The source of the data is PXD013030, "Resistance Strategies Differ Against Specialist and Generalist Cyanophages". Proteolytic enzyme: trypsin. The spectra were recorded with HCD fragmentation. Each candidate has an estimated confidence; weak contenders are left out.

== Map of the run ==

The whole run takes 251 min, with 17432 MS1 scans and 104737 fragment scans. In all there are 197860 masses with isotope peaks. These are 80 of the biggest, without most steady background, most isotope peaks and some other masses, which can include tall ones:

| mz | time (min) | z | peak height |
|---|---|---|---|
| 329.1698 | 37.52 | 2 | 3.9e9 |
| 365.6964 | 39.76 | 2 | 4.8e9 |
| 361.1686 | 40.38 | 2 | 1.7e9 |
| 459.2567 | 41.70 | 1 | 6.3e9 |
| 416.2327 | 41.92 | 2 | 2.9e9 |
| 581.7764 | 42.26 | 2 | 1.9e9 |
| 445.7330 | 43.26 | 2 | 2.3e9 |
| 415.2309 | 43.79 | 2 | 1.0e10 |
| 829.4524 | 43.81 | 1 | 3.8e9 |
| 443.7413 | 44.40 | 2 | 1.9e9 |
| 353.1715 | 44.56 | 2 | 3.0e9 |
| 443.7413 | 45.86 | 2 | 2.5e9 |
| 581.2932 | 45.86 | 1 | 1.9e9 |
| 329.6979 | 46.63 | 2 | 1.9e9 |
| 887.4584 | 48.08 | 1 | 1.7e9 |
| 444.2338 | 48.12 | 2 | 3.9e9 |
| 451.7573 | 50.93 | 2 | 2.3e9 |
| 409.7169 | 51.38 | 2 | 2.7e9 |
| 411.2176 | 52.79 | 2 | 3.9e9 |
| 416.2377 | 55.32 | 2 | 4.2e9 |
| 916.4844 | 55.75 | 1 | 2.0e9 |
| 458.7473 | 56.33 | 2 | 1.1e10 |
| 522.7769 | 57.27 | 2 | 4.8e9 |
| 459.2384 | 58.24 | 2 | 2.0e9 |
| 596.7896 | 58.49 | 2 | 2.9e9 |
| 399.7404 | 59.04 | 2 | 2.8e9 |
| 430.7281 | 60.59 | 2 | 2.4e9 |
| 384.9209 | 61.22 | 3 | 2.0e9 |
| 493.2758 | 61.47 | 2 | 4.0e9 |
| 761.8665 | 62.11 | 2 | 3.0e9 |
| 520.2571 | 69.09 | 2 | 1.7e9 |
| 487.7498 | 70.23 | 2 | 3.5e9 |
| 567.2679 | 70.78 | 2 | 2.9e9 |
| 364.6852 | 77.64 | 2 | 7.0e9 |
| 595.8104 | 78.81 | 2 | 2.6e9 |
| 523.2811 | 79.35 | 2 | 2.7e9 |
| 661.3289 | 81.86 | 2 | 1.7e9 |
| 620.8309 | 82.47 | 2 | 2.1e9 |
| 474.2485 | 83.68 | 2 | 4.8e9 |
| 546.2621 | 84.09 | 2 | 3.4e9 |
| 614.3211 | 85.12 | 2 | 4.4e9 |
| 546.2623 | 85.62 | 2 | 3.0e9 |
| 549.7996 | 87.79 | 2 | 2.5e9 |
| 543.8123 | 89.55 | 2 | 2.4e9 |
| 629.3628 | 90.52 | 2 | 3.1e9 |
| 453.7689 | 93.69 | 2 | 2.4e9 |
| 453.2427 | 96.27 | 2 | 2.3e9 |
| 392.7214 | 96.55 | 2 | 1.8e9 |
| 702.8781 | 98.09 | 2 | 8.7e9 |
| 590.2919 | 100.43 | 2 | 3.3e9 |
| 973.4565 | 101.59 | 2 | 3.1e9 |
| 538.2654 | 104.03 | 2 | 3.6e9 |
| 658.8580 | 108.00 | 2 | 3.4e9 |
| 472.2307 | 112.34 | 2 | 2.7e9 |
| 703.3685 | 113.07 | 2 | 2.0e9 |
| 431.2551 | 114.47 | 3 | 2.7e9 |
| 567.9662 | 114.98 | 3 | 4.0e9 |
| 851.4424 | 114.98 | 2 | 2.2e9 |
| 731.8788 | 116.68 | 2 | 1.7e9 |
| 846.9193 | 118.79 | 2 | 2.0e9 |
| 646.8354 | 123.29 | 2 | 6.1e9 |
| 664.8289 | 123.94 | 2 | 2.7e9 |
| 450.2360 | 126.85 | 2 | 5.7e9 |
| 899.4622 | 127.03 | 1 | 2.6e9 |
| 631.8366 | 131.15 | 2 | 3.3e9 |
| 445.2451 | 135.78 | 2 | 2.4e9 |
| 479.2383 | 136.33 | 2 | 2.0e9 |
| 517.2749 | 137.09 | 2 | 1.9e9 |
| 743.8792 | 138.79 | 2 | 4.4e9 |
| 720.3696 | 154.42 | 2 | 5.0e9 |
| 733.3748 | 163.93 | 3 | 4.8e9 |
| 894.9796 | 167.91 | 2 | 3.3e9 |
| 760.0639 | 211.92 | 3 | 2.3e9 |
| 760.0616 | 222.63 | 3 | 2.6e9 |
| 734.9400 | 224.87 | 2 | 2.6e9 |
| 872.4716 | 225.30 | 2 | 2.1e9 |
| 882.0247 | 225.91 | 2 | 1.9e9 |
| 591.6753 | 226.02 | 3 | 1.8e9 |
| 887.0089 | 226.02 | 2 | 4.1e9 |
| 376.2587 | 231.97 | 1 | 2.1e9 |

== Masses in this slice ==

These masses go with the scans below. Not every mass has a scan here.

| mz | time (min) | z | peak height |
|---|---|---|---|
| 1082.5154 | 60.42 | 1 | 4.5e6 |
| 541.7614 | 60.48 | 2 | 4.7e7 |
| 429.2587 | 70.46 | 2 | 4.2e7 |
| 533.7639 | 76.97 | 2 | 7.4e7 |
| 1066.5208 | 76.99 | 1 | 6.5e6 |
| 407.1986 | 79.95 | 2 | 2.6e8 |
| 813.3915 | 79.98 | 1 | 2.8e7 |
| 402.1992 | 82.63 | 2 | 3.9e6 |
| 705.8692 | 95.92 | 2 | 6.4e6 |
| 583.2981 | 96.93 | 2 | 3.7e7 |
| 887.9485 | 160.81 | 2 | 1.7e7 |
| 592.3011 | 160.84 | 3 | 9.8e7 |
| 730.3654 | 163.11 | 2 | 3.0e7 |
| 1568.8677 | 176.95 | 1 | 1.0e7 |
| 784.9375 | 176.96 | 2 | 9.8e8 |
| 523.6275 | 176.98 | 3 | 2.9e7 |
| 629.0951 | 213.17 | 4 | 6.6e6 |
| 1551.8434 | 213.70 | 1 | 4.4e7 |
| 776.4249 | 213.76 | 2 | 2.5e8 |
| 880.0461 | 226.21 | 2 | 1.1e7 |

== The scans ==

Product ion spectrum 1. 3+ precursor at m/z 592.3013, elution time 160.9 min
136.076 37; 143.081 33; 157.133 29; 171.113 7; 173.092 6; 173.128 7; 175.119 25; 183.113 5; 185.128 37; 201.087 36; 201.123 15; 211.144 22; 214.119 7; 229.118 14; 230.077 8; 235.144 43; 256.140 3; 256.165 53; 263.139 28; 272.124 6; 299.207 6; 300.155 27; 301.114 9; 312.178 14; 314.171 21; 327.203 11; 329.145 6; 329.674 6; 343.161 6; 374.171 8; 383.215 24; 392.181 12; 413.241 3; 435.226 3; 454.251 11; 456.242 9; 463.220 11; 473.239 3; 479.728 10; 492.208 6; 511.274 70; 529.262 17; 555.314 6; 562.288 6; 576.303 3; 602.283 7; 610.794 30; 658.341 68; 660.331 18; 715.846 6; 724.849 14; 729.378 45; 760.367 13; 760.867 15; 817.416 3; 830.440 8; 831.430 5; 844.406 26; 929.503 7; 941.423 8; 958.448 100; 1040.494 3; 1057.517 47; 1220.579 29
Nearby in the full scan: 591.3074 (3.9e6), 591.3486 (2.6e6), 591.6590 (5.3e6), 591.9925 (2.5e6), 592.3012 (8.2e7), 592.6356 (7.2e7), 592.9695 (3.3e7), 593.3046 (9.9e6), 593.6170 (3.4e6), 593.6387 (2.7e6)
Ion assignments: y9 at 958.448; y5 at 511.274; y6 at 658.341; b3 at 256.165; y10 at 1057.517; y7 at 729.378; internal VY-28 at 235.144; Y immonium at 136.076; internal AL at 185.128; internal AE at 201.087; b2 at 143.081; y11^2 at 610.794; y11 at 1220.579; internal AL-28 at 157.133; internal VY at 263.139; internal AEV at 300.155; y8 at 844.406; y1 at 175.119; y3 at 383.215; internal LAE at 314.171; y12^2 at 660.331; y10^2 at 529.262; internal EV-28 at 201.123; y14^2 isotope at 760.867; internal EV at 229.118; y2 at 312.178; y13^2 at 724.849; y14^2 at 760.367; internal EVY at 392.181; b4 at 327.203; y4 at 454.251; internal AEVY at 463.220; y9^2 at 479.728; b5 at 456.242; internal NDA at 301.114; y9-17 at 941.423; internal ND at 230.077; internal EVY-18 at 374.171; internal VN at 214.119; y11-17^2 at 602.283; internal AE-28 at 173.092; y13-18^2 at 715.846; internal YVND at 492.208; internal VND at 329.145; a4 at 299.207; y6^2 at 329.674; b6 at 555.314; y5^2 at 256.140; y10-17 at 1040.494; internal LAEV at 413.241
Peptide call: AALAEVYVNDAFGAAHR
ID confidence: very strong, 99%

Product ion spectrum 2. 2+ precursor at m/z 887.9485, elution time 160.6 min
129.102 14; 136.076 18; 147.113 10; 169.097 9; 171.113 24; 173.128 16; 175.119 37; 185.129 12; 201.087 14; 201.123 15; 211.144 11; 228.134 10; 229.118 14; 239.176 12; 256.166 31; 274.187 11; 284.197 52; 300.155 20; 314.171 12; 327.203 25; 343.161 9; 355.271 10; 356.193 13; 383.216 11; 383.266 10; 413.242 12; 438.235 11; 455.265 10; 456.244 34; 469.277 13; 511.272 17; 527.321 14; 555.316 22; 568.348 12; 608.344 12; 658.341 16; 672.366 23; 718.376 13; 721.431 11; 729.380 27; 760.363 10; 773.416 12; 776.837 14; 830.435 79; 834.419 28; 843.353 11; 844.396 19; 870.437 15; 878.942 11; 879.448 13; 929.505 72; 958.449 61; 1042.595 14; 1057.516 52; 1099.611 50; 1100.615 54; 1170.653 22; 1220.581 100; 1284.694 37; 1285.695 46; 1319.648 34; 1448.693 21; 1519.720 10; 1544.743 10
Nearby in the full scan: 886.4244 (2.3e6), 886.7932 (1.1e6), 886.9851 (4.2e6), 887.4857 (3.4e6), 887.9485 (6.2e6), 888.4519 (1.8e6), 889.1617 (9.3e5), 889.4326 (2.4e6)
The same neutral mass as scan 1, at another charge and at about the same time. The peaks in common include scan 1's y3, y5, y6, y7, y9, y10, y11 and y14^2.
Ion assignments: y11 at 1220.581; y9 at 958.449; y10 at 1057.516; y1 at 175.119; b5 at 456.244; y12 at 1319.648; b3 at 256.166; y7 at 729.380; b4 at 327.203; b6 at 555.316; y13 at 1448.693; internal AEV at 300.155; Y immonium at 136.076; y5 at 511.272; y6 at 658.341; internal EV-28 at 201.123; a6 at 527.321; internal EV at 229.118; internal AE at 201.087; b7 at 718.376; precursor-18^2 isotope at 879.448; internal LAEV at 413.242; internal AL at 185.129; internal LAE at 314.171; b5-18 at 438.235; y3 at 383.216; precursor-18^2 at 878.942; y14 at 1519.720; y14^2 at 760.363
Peptide call: AALAEVYVNDAFGAAHR
ID confidence: very strong, 99%

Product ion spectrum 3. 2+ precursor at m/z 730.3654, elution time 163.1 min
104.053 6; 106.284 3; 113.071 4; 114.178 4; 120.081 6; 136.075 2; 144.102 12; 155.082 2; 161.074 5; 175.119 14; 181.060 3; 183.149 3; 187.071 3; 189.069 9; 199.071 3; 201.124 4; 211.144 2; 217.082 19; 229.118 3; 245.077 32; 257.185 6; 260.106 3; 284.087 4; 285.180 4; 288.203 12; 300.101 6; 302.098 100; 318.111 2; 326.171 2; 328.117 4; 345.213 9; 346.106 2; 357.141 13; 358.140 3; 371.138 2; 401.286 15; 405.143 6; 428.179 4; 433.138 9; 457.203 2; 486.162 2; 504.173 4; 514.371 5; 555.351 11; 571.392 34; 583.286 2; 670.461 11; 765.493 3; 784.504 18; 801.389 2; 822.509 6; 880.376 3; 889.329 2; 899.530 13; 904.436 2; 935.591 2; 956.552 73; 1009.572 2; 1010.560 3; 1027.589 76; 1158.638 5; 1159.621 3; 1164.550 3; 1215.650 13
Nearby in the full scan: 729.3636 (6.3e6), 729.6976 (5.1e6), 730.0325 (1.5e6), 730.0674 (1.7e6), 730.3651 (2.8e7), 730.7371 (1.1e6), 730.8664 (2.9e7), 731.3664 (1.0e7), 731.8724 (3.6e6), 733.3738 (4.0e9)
Ion assignments: b3 at 302.098; y10 at 1027.589; y9 at 956.552; y5 at 571.392; b2 at 245.077; a2 at 217.082; y7 at 784.504; y3 at 401.286; y1 at 175.119; y8 at 899.530; y12 at 1215.650; y2 at 288.203; y6 at 670.461; b4 at 433.138; internal GM at 189.069; M immonium at 104.053; internal EGM-18 at 300.101; a4 at 405.143; internal GM-28 at 161.074; y11 at 1158.638; y4 at 514.371; b3-18 at 284.087; b5 at 504.173; internal EG at 187.071; y10-17 at 1010.560; internal AGDN at 358.140; internal GMA at 260.106; internal EGM at 318.111; b5-18 at 486.162; b9 at 889.329; y10-18 at 1009.572
Peptide call: DEGMAGDNVGLLLR
ID confidence: very strong, 99%

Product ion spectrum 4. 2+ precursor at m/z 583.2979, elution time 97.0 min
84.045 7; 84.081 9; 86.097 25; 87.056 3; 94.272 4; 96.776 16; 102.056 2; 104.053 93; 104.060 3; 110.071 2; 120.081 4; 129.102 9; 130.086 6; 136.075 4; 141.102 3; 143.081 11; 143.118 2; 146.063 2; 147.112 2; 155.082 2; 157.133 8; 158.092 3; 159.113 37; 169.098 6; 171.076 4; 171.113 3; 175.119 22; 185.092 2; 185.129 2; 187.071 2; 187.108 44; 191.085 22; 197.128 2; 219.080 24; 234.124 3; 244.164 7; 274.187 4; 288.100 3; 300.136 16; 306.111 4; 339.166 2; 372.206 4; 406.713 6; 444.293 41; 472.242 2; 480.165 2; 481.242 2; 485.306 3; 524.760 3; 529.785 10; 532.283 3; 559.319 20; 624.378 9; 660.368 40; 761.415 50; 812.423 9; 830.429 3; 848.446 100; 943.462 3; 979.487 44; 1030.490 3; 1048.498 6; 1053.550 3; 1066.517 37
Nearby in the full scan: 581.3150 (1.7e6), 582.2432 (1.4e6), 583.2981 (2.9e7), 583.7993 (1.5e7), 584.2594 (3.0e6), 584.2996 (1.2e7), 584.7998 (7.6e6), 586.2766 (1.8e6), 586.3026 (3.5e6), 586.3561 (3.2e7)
Ion assignments: y8 at 848.446; M immonium at 104.053; y7 at 761.415; b2 at 187.108; y9 at 979.487; y4 at 444.293; y6 at 660.368; a2 at 159.113; y10 at 1066.517; L/I immonium at 86.097; internal SM at 219.080; y1 at 175.119; internal SM-28 at 191.085; y5 at 559.319; b3-18 at 300.136; b2-18 at 169.098; internal SMS at 306.111; y2 at 274.187; y7-18^2 at 372.206; y8-18 at 830.429; y1-17 at 158.092; y10-18^2 at 524.760; internal SMS-18 at 288.100; internal GL at 171.113; internal GL-28 at 143.118; y9-18^2 at 481.242
Peptide call: VSMSTTDGLVR
ID confidence: very strong, 99%

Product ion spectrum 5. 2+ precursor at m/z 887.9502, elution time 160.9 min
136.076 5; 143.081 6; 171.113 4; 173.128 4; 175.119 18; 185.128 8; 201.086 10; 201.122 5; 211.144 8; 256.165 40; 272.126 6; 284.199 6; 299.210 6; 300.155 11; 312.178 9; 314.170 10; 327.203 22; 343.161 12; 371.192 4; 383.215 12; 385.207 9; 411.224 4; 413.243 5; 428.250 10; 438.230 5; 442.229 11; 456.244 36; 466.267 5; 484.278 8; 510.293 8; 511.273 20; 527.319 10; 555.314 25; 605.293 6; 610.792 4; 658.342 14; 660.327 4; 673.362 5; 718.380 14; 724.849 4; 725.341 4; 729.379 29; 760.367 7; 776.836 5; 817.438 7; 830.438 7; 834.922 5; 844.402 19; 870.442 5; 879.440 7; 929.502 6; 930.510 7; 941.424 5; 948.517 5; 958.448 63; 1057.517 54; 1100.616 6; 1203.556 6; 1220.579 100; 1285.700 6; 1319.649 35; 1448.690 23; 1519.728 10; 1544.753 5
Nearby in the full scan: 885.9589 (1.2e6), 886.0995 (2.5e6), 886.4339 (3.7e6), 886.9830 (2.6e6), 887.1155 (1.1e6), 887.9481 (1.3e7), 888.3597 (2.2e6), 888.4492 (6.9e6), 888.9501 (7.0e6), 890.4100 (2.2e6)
The same precursor as scan 2 and at about the same time. The peaks in common include scan 2's y7, y9, y10, y11, y12, y13, y14 and y14^2.
Ion assignments: y11 at 1220.579; y9 at 958.448; y10 at 1057.517; b3 at 256.165; b5 at 456.244; y12 at 1319.649; y7 at 729.379; b6 at 555.314; y13 at 1448.690; b4 at 327.203; y5 at 511.273; y8 at 844.402; y1 at 175.119; y6 at 658.342; b7 at 718.380; y3 at 383.215; internal AEV at 300.155; a6 at 527.319; internal LAE at 314.170; a5 at 428.250; y14 at 1519.728; internal AE at 201.086; internal ALAE at 385.207; y2 at 312.178; internal AL at 185.128; b8 at 817.438; precursor-17^2 at 879.440; y14^2 at 760.367; a4 at 299.210; y11-17 at 1203.556; b2 at 143.081; internal LAEV at 413.243; b5-18 at 438.230; Y immonium at 136.076; y9-17 at 941.424; y12^2 at 660.327; y13^2 at 724.849; y11^2 at 610.792; y13^2 isotope at 725.341
Peptide call: AALAEVYVNDAFGAAHR
ID confidence: very strong, 99%

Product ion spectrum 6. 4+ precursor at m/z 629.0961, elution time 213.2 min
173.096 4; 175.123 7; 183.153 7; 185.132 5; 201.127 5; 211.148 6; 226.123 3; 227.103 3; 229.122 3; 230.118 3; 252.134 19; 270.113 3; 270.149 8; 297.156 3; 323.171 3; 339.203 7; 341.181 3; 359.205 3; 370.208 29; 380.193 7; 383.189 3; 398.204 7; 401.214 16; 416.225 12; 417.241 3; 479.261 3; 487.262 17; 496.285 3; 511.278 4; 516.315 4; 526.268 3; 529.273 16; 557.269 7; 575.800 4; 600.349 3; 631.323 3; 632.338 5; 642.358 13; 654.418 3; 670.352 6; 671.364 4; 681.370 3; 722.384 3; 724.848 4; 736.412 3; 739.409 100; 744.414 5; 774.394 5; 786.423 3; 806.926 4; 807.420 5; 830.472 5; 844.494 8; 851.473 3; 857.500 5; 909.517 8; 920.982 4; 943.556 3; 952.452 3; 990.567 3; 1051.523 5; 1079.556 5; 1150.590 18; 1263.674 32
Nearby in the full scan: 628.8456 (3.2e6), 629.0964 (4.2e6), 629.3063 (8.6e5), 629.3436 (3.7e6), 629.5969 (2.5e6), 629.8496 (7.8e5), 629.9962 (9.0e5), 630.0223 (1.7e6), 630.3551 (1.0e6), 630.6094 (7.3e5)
Ion assignments: -
Peptide call: no reliable match

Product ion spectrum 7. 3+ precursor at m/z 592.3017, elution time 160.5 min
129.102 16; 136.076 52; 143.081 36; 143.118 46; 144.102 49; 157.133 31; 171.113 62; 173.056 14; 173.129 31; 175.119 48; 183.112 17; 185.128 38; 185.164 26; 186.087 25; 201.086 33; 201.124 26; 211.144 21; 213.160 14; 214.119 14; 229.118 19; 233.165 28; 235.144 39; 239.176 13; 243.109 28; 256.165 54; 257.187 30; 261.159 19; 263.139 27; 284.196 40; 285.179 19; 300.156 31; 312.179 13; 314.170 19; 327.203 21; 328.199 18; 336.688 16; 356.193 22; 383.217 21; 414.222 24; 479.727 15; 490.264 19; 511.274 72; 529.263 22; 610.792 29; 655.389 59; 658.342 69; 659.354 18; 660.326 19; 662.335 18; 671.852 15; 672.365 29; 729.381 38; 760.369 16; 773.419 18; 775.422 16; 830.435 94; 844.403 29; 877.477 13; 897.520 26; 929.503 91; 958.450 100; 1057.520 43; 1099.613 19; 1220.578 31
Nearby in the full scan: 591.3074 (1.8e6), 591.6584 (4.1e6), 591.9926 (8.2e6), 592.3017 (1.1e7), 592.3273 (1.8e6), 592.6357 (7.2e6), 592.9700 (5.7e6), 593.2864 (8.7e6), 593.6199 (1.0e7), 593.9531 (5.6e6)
The same neutral mass as scan 2, at another charge and at about the same time. Recurring here: that scan's y3, y5, y6, y7, y9, y10, y11 and y14^2.
Ion assignments: y9 at 958.450; y5 at 511.274; y6 at 658.342; b3 at 256.165; Y immonium at 136.076; y1 at 175.119; y10 at 1057.520; y7 at 729.381; b2 at 143.081; y11 at 1220.578; internal AEV at 300.156; y8 at 844.403; y11^2 at 610.792; y10^2 at 529.263; b4 at 327.203; y3 at 383.217; y12^2 at 660.326; internal LAE at 314.170; y6 isotope at 659.354; y14^2 at 760.369; y9^2 at 479.727; y2 at 312.179
Peptide call: AALAEVYVNDAFGAAHR
ID confidence: very strong, 99%

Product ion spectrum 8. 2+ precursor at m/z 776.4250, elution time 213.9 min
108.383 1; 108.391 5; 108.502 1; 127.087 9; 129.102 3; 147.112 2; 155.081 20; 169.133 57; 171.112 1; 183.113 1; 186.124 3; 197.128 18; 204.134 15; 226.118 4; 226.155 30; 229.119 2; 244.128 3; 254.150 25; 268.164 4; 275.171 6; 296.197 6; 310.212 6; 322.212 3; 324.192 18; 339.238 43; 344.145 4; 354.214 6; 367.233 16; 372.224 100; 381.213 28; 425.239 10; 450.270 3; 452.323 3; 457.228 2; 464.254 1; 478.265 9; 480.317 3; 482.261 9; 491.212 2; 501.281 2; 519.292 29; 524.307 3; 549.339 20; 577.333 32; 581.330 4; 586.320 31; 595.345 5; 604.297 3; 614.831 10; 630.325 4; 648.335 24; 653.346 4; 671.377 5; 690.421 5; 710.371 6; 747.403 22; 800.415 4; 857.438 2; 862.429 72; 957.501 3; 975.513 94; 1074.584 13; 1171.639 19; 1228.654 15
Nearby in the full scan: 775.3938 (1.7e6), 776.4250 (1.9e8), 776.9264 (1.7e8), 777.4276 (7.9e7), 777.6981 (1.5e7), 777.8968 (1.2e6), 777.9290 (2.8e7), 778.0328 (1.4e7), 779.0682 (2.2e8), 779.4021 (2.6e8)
Ion assignments: y4 at 372.224; y9 at 975.513; y8 at 862.429; internal PV-28 at 169.133; b6 at 577.333; y11^2 at 586.320; y5 at 519.292; b4 at 381.213; internal GPV at 254.150; y6 at 648.335; y7 at 747.403; internal GP at 155.081; a6 at 549.339; y11 at 1171.639; internal PV at 197.128; b3 at 324.192; internal VIGP at 367.233; y12 at 1228.654; y2 at 204.134; y10 at 1074.584; y12^2 at 614.831; internal PVLD at 425.239; internal GP-28 at 127.087; b5 at 478.265; internal PVL at 310.212; y3 at 275.171; y4-18 at 354.214; a3 at 296.197; b7 at 690.421; y13^2 at 671.377; internal IGP at 268.164; internal PVLDVE at 653.346; internal DVE at 344.145; internal PAG at 226.118; y6-18 at 630.325; internal PVLDV at 524.307; a5 at 450.270; y9-18 at 957.501; y2-18 at 186.124; y1-18 at 129.102; y1 at 147.112; internal LD at 229.119; internal LDVE at 457.228; internal DVEF at 491.212; internal IG at 171.112; a2 at 183.113
Peptide call: [-17.0265]-QVIGPVLDVEFPAGK
ID confidence: very strong, 99%

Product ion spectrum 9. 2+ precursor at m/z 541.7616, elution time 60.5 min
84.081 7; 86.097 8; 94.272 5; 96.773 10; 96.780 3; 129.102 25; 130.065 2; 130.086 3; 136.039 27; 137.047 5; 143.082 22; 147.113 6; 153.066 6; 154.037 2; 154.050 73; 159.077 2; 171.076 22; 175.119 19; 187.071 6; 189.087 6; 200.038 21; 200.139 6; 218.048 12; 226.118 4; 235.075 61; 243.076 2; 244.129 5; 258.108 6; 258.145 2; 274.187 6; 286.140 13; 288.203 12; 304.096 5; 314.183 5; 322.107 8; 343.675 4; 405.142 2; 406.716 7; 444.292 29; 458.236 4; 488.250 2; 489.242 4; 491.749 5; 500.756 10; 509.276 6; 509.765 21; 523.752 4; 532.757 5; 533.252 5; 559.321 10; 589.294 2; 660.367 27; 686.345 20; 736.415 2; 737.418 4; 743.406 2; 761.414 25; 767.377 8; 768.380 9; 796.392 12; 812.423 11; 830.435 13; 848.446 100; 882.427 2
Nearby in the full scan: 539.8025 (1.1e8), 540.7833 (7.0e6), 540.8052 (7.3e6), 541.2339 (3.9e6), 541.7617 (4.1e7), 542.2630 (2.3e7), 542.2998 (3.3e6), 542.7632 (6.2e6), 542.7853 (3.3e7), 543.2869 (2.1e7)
Compared with scan 4, this peptide measures about 83.07 Da lighter. Recurring here: scan 4's y1, y2, y4, y5, y6, y7 and y8.
Ion assignments: y8 at 848.446; b2 at 235.075; y4 at 444.292; y6 at 660.367; y7 at 761.414; b2-64 at 171.076; precursor-64^2 at 509.765; y1 at 175.119; y8-18 at 830.435; internal DGL at 286.140; y5 at 559.321; L/I immonium at 86.097; b3 at 322.107; b3-64 at 258.108; y2 at 274.187; internal ST at 189.087; b3-18 at 304.096; precursor-18^2 at 532.757; precursor-17^2 at 533.252; y9-18^2 at 489.242; y7-18 at 743.406; b4-18 at 405.142
Peptide call: SM[+15.9949]STTDGLVR
ID confidence: very strong, 99%

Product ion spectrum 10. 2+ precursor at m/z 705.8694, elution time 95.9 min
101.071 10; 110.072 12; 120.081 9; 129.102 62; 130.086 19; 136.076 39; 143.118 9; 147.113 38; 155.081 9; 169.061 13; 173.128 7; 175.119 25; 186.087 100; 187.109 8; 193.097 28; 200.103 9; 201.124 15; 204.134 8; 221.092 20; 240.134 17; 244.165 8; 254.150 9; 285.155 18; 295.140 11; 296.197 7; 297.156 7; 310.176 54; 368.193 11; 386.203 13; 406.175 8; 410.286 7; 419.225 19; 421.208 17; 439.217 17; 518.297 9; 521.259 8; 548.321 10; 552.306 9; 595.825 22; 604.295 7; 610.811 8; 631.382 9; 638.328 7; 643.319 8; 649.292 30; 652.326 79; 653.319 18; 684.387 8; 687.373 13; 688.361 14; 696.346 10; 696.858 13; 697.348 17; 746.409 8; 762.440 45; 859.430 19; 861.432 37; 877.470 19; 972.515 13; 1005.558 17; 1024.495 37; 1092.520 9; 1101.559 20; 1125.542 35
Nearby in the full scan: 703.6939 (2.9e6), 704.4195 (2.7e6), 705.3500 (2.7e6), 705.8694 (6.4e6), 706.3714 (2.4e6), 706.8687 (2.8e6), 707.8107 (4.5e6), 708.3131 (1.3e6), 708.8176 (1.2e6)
Ion assignments: y1-18 at 129.102; y2 at 310.176; y6 at 762.440; Y immonium at 136.076; y1 at 147.113; b6 at 649.292; a2 at 193.097; y10^2 at 595.825; b10 at 1101.559; b2 at 221.092; y1-17 at 130.086; y7 at 877.470; b8 at 859.430; y3 at 439.217; precursor-17^2 at 697.348; y3-18 at 421.208; y8 at 1005.558; b9 at 972.515; precursor-18^2 at 696.858; Q immonium at 101.071; y4 at 552.306; b4 at 406.175
Peptide call: GYGQKDPLIEYK
ID confidence: moderate, 65%
Close rivals: GYGQKDPLLEYK, very weak, 35%

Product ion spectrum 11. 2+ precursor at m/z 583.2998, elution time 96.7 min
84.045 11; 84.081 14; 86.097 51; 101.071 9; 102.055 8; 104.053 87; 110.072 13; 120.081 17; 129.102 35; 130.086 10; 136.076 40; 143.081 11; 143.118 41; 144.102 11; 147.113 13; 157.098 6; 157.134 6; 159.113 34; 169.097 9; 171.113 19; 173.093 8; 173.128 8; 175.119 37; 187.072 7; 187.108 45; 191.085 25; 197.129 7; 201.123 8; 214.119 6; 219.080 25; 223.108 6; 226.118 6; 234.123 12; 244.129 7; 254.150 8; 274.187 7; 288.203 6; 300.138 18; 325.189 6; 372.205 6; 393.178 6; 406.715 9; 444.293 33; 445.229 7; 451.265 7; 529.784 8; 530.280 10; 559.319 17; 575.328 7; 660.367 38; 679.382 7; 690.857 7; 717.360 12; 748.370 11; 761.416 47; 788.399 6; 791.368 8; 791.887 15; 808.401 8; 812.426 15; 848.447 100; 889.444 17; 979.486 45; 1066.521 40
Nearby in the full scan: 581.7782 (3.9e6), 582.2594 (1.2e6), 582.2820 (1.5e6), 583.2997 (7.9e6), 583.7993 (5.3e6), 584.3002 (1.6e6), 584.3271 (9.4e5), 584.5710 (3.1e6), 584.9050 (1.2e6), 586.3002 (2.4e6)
Same precursor as scan 4 and at about the same time. Shared peaks include that scan's y2, y4, y5, y6, y7, y8, y9 and y10.
Ion assignments: y8 at 848.447; M immonium at 104.053; L/I immonium at 86.097; y7 at 761.416; b2 at 187.108; y9 at 979.486; internal GL-28 at 143.118; y10 at 1066.521; y6 at 660.367; y1 at 175.119; a2 at 159.113; y4 at 444.293; internal SM-28 at 191.085; internal SM at 219.080; internal GL at 171.113; b3-18 at 300.138; y5 at 559.319; b2-18 at 169.097; y2 at 274.187; y7-18^2 at 372.205
Peptide call: VSMSTTDGLVR
ID confidence: very strong, 99%

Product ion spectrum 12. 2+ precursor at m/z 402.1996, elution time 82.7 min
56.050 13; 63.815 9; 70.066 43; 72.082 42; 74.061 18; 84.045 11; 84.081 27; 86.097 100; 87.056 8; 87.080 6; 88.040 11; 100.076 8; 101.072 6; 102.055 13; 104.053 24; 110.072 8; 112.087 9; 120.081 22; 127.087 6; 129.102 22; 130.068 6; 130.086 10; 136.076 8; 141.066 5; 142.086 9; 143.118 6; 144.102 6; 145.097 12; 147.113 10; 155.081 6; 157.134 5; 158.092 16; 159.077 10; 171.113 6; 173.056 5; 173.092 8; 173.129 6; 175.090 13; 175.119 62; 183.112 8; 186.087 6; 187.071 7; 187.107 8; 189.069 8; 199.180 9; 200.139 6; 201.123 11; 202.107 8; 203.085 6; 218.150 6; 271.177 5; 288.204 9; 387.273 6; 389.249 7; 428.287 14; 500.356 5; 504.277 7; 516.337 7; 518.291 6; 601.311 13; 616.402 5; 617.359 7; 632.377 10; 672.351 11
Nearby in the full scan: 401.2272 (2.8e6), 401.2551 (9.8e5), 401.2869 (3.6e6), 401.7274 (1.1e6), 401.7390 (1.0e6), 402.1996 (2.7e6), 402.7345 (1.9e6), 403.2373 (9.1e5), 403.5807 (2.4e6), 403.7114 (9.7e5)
Ion assignments: -
Peptide call: no peptide assigned

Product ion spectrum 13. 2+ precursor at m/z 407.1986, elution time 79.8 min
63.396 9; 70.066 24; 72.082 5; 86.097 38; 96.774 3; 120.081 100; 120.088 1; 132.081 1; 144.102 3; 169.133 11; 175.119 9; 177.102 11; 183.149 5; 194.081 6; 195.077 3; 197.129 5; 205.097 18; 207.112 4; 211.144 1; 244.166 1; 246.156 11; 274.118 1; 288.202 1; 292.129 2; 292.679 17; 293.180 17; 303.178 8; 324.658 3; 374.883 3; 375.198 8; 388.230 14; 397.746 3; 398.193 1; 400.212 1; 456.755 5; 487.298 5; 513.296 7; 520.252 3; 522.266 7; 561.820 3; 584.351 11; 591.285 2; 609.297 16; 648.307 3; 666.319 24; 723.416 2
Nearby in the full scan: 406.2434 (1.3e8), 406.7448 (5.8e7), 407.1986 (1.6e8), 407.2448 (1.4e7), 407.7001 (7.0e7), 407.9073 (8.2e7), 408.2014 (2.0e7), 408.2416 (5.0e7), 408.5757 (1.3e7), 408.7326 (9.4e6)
Ion assignments: F immonium at 120.081; y6 at 666.319; b2 at 205.097; y5 at 609.297; y2 at 246.156; a2 at 177.102; y1 at 175.119; y3 at 375.198; y4 at 522.266; y6-18 at 648.307; y6-18^2 at 324.658; y5-18 at 591.285; b3 at 292.129; precursor-18^2 at 398.193; b3-18 at 274.118
Peptide call: FGSFEAR
ID confidence: very strong, 99%

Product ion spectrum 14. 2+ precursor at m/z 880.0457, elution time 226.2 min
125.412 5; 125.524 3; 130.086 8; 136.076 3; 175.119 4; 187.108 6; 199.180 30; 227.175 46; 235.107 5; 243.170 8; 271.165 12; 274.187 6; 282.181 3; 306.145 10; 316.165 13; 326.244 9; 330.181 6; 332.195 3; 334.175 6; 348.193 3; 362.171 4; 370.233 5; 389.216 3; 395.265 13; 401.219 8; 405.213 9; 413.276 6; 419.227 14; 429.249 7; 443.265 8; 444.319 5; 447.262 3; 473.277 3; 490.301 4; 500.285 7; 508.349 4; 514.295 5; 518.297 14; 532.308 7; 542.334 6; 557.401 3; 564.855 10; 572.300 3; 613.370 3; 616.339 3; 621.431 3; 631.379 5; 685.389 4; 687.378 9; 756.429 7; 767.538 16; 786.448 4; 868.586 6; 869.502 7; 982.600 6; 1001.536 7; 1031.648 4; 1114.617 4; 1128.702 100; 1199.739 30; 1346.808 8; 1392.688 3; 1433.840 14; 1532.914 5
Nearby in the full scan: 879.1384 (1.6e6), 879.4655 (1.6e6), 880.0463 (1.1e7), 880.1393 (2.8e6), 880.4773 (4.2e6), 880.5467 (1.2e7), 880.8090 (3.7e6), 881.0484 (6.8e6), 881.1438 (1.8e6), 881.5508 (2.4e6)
Ion assignments: y10 at 1128.702; b2 at 227.175; a2 at 199.180; y11 at 1199.739; y7 at 767.538; y13 at 1433.840; internal FAP at 316.165; b4-18 at 395.265; internal SFA at 306.145; y10^2 at 564.855; internal VSFA at 405.213; b3 at 326.244; y2-17 at 243.170; y12 at 1346.808; y1-17 at 130.086; y8 at 868.586; internal VS at 187.108; internal VSF at 334.175; b5-18 at 542.334; b4 at 413.276; b6 at 631.379; y4 at 444.319; internal SF at 235.107; y14 at 1532.914; internal PLLAL at 508.349; internal PYTPLL at 685.389; y9 at 1031.648; internal PYT at 362.171; internal LVSF at 447.262; b6-18 at 613.370; internal PYTPL at 572.300; internal PLLALL at 621.431; y5 at 557.401; Y immonium at 136.076
Peptide call: LLVSFAPYTPLLALLK
ID confidence: very strong, 98%

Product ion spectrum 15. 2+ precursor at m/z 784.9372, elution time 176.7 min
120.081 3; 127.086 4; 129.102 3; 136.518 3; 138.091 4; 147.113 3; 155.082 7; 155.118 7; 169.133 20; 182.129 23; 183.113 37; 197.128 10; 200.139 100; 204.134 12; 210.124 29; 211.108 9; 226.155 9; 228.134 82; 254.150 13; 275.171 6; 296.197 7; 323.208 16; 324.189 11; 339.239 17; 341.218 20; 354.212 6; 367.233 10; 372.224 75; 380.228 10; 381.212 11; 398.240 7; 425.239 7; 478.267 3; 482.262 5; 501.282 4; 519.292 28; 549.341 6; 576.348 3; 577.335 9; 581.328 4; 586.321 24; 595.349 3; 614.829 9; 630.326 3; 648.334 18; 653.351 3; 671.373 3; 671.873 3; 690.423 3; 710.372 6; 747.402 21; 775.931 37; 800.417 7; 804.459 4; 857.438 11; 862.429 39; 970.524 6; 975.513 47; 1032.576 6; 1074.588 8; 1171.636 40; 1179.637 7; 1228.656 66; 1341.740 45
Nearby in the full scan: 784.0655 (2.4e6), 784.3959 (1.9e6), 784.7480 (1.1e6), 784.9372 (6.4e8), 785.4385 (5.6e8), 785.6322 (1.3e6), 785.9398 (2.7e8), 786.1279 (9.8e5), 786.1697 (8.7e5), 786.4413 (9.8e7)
Compared with scan 8, the neutral mass is about 17.02 Da heavier. The peaks in common include scan 8's y8, y9, y10, y11, y11^2, y12, y12^2 and y13^2. Moved by the same mass: scan 8's b3 to 341.218, b4 to 398.240.
Ion assignments: a2 at 200.139; b2 at 228.134; y4 at 372.224; y12 at 1228.656; y9 at 975.513; y13 at 1341.740; y11 at 1171.636; y8 at 862.429; precursor-18^2 at 775.931; b2-18 at 210.124; y5 at 519.292; y11^2 at 586.321; y7 at 747.402; b3 at 341.218; internal PV-28 at 169.133; y6 at 648.334; b3-18 at 323.208; internal GPV at 254.150; y2 at 204.134; b4-17 at 381.212; b3-17 at 324.189; internal VIGP at 367.233; b4-18 at 380.228; internal PV at 197.128; b6-17 at 577.335; y12^2 at 614.829; b2-17 at 211.108; y10 at 1074.588; internal GP at 155.082; internal PVLD at 425.239; b4 at 398.240; b11-18 at 1179.637; y4-18 at 354.212; y3 at 275.171; b10-18 at 1032.576; b8-18 at 804.459; internal GP-28 at 127.086; y13^2 isotope at 671.873; b5-17 at 478.267; internal PVLDVE at 653.351; y1-18 at 129.102; b7-17 at 690.423; y6-18 at 630.326; b6-18 at 576.348; F immonium at 120.081; y1 at 147.113; y13^2 at 671.373
Peptide call: QVIGPVLDVEFPAGK
ID confidence: very strong, 99%

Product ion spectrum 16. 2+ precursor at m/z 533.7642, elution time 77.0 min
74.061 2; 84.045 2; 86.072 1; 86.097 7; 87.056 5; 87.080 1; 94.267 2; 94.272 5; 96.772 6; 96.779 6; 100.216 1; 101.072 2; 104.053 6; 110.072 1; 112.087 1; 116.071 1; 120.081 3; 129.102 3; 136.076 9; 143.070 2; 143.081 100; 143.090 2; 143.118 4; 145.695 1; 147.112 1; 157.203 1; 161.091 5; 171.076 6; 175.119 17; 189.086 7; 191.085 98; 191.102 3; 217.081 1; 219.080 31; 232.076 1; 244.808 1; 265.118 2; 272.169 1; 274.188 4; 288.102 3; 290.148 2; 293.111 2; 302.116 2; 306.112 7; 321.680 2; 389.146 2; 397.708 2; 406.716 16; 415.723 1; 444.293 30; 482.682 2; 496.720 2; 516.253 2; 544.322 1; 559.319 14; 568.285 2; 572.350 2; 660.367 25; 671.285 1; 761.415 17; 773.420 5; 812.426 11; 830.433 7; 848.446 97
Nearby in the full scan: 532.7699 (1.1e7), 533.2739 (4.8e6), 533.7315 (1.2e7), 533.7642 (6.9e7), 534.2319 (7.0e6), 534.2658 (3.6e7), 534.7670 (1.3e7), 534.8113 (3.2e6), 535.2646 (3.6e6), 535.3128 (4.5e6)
Compared with scan 9, this peptide measures about 15.99 Da lighter. Shared peaks include that scan's y1, y2, y4, y5, y6, y7 and y8. Moved by the same mass: scan 9's b2 to 219.080, b3 to 306.112.
Ion assignments: a2 at 191.085; y8 at 848.446; b2 at 219.080; y4 at 444.293; y6 at 660.367; y7 at 761.415; y1 at 175.119; y5 at 559.319; L/I immonium at 86.097; internal ST at 189.086; b3 at 306.112; y8-18 at 830.433; internal ST-18 at 171.076; M immonium at 104.053; internal ST-28 at 161.091; y2 at 274.188; b3-18 at 288.102; T immonium at 74.061; b4-18 at 389.146; y6-18^2 at 321.680; y8-18^2 at 415.723; internal TD at 217.081; R-17 immonium at 112.087
Peptide call: SMSTTDGLVR
ID confidence: very strong, 99%

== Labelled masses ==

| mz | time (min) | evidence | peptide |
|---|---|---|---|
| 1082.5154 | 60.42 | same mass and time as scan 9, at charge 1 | SM[+15.9949]STTDGLVR |
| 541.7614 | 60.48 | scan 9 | SM[+15.9949]STTDGLVR |
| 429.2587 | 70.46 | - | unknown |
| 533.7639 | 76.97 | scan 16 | SMSTTDGLVR |
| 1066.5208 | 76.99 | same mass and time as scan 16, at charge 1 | SMSTTDGLVR |
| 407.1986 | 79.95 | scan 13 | FGSFEAR |
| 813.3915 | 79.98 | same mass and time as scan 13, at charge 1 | FGSFEAR |
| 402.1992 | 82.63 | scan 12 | unknown |
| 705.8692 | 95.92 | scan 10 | GYGQKDPLIEYK (I or L uncertain) |
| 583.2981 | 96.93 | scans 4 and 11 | VSMSTTDGLVR |
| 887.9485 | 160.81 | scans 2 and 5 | AALAEVYVNDAFGAAHR |
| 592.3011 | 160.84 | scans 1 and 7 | AALAEVYVNDAFGAAHR |
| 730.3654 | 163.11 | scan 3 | DEGMAGDNVGLLLR |
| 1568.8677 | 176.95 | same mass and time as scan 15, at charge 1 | QVIGPVLDVEFPAGK |
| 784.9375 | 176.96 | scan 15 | QVIGPVLDVEFPAGK |
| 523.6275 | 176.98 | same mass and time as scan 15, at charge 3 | QVIGPVLDVEFPAGK |
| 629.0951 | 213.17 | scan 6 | unknown |
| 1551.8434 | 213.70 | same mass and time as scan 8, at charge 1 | [-17.0265]-QVIGPVLDVEFPAGK |
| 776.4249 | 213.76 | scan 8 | [-17.0265]-QVIGPVLDVEFPAGK |
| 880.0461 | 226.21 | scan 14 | LLVSFAPYTPLLALLK |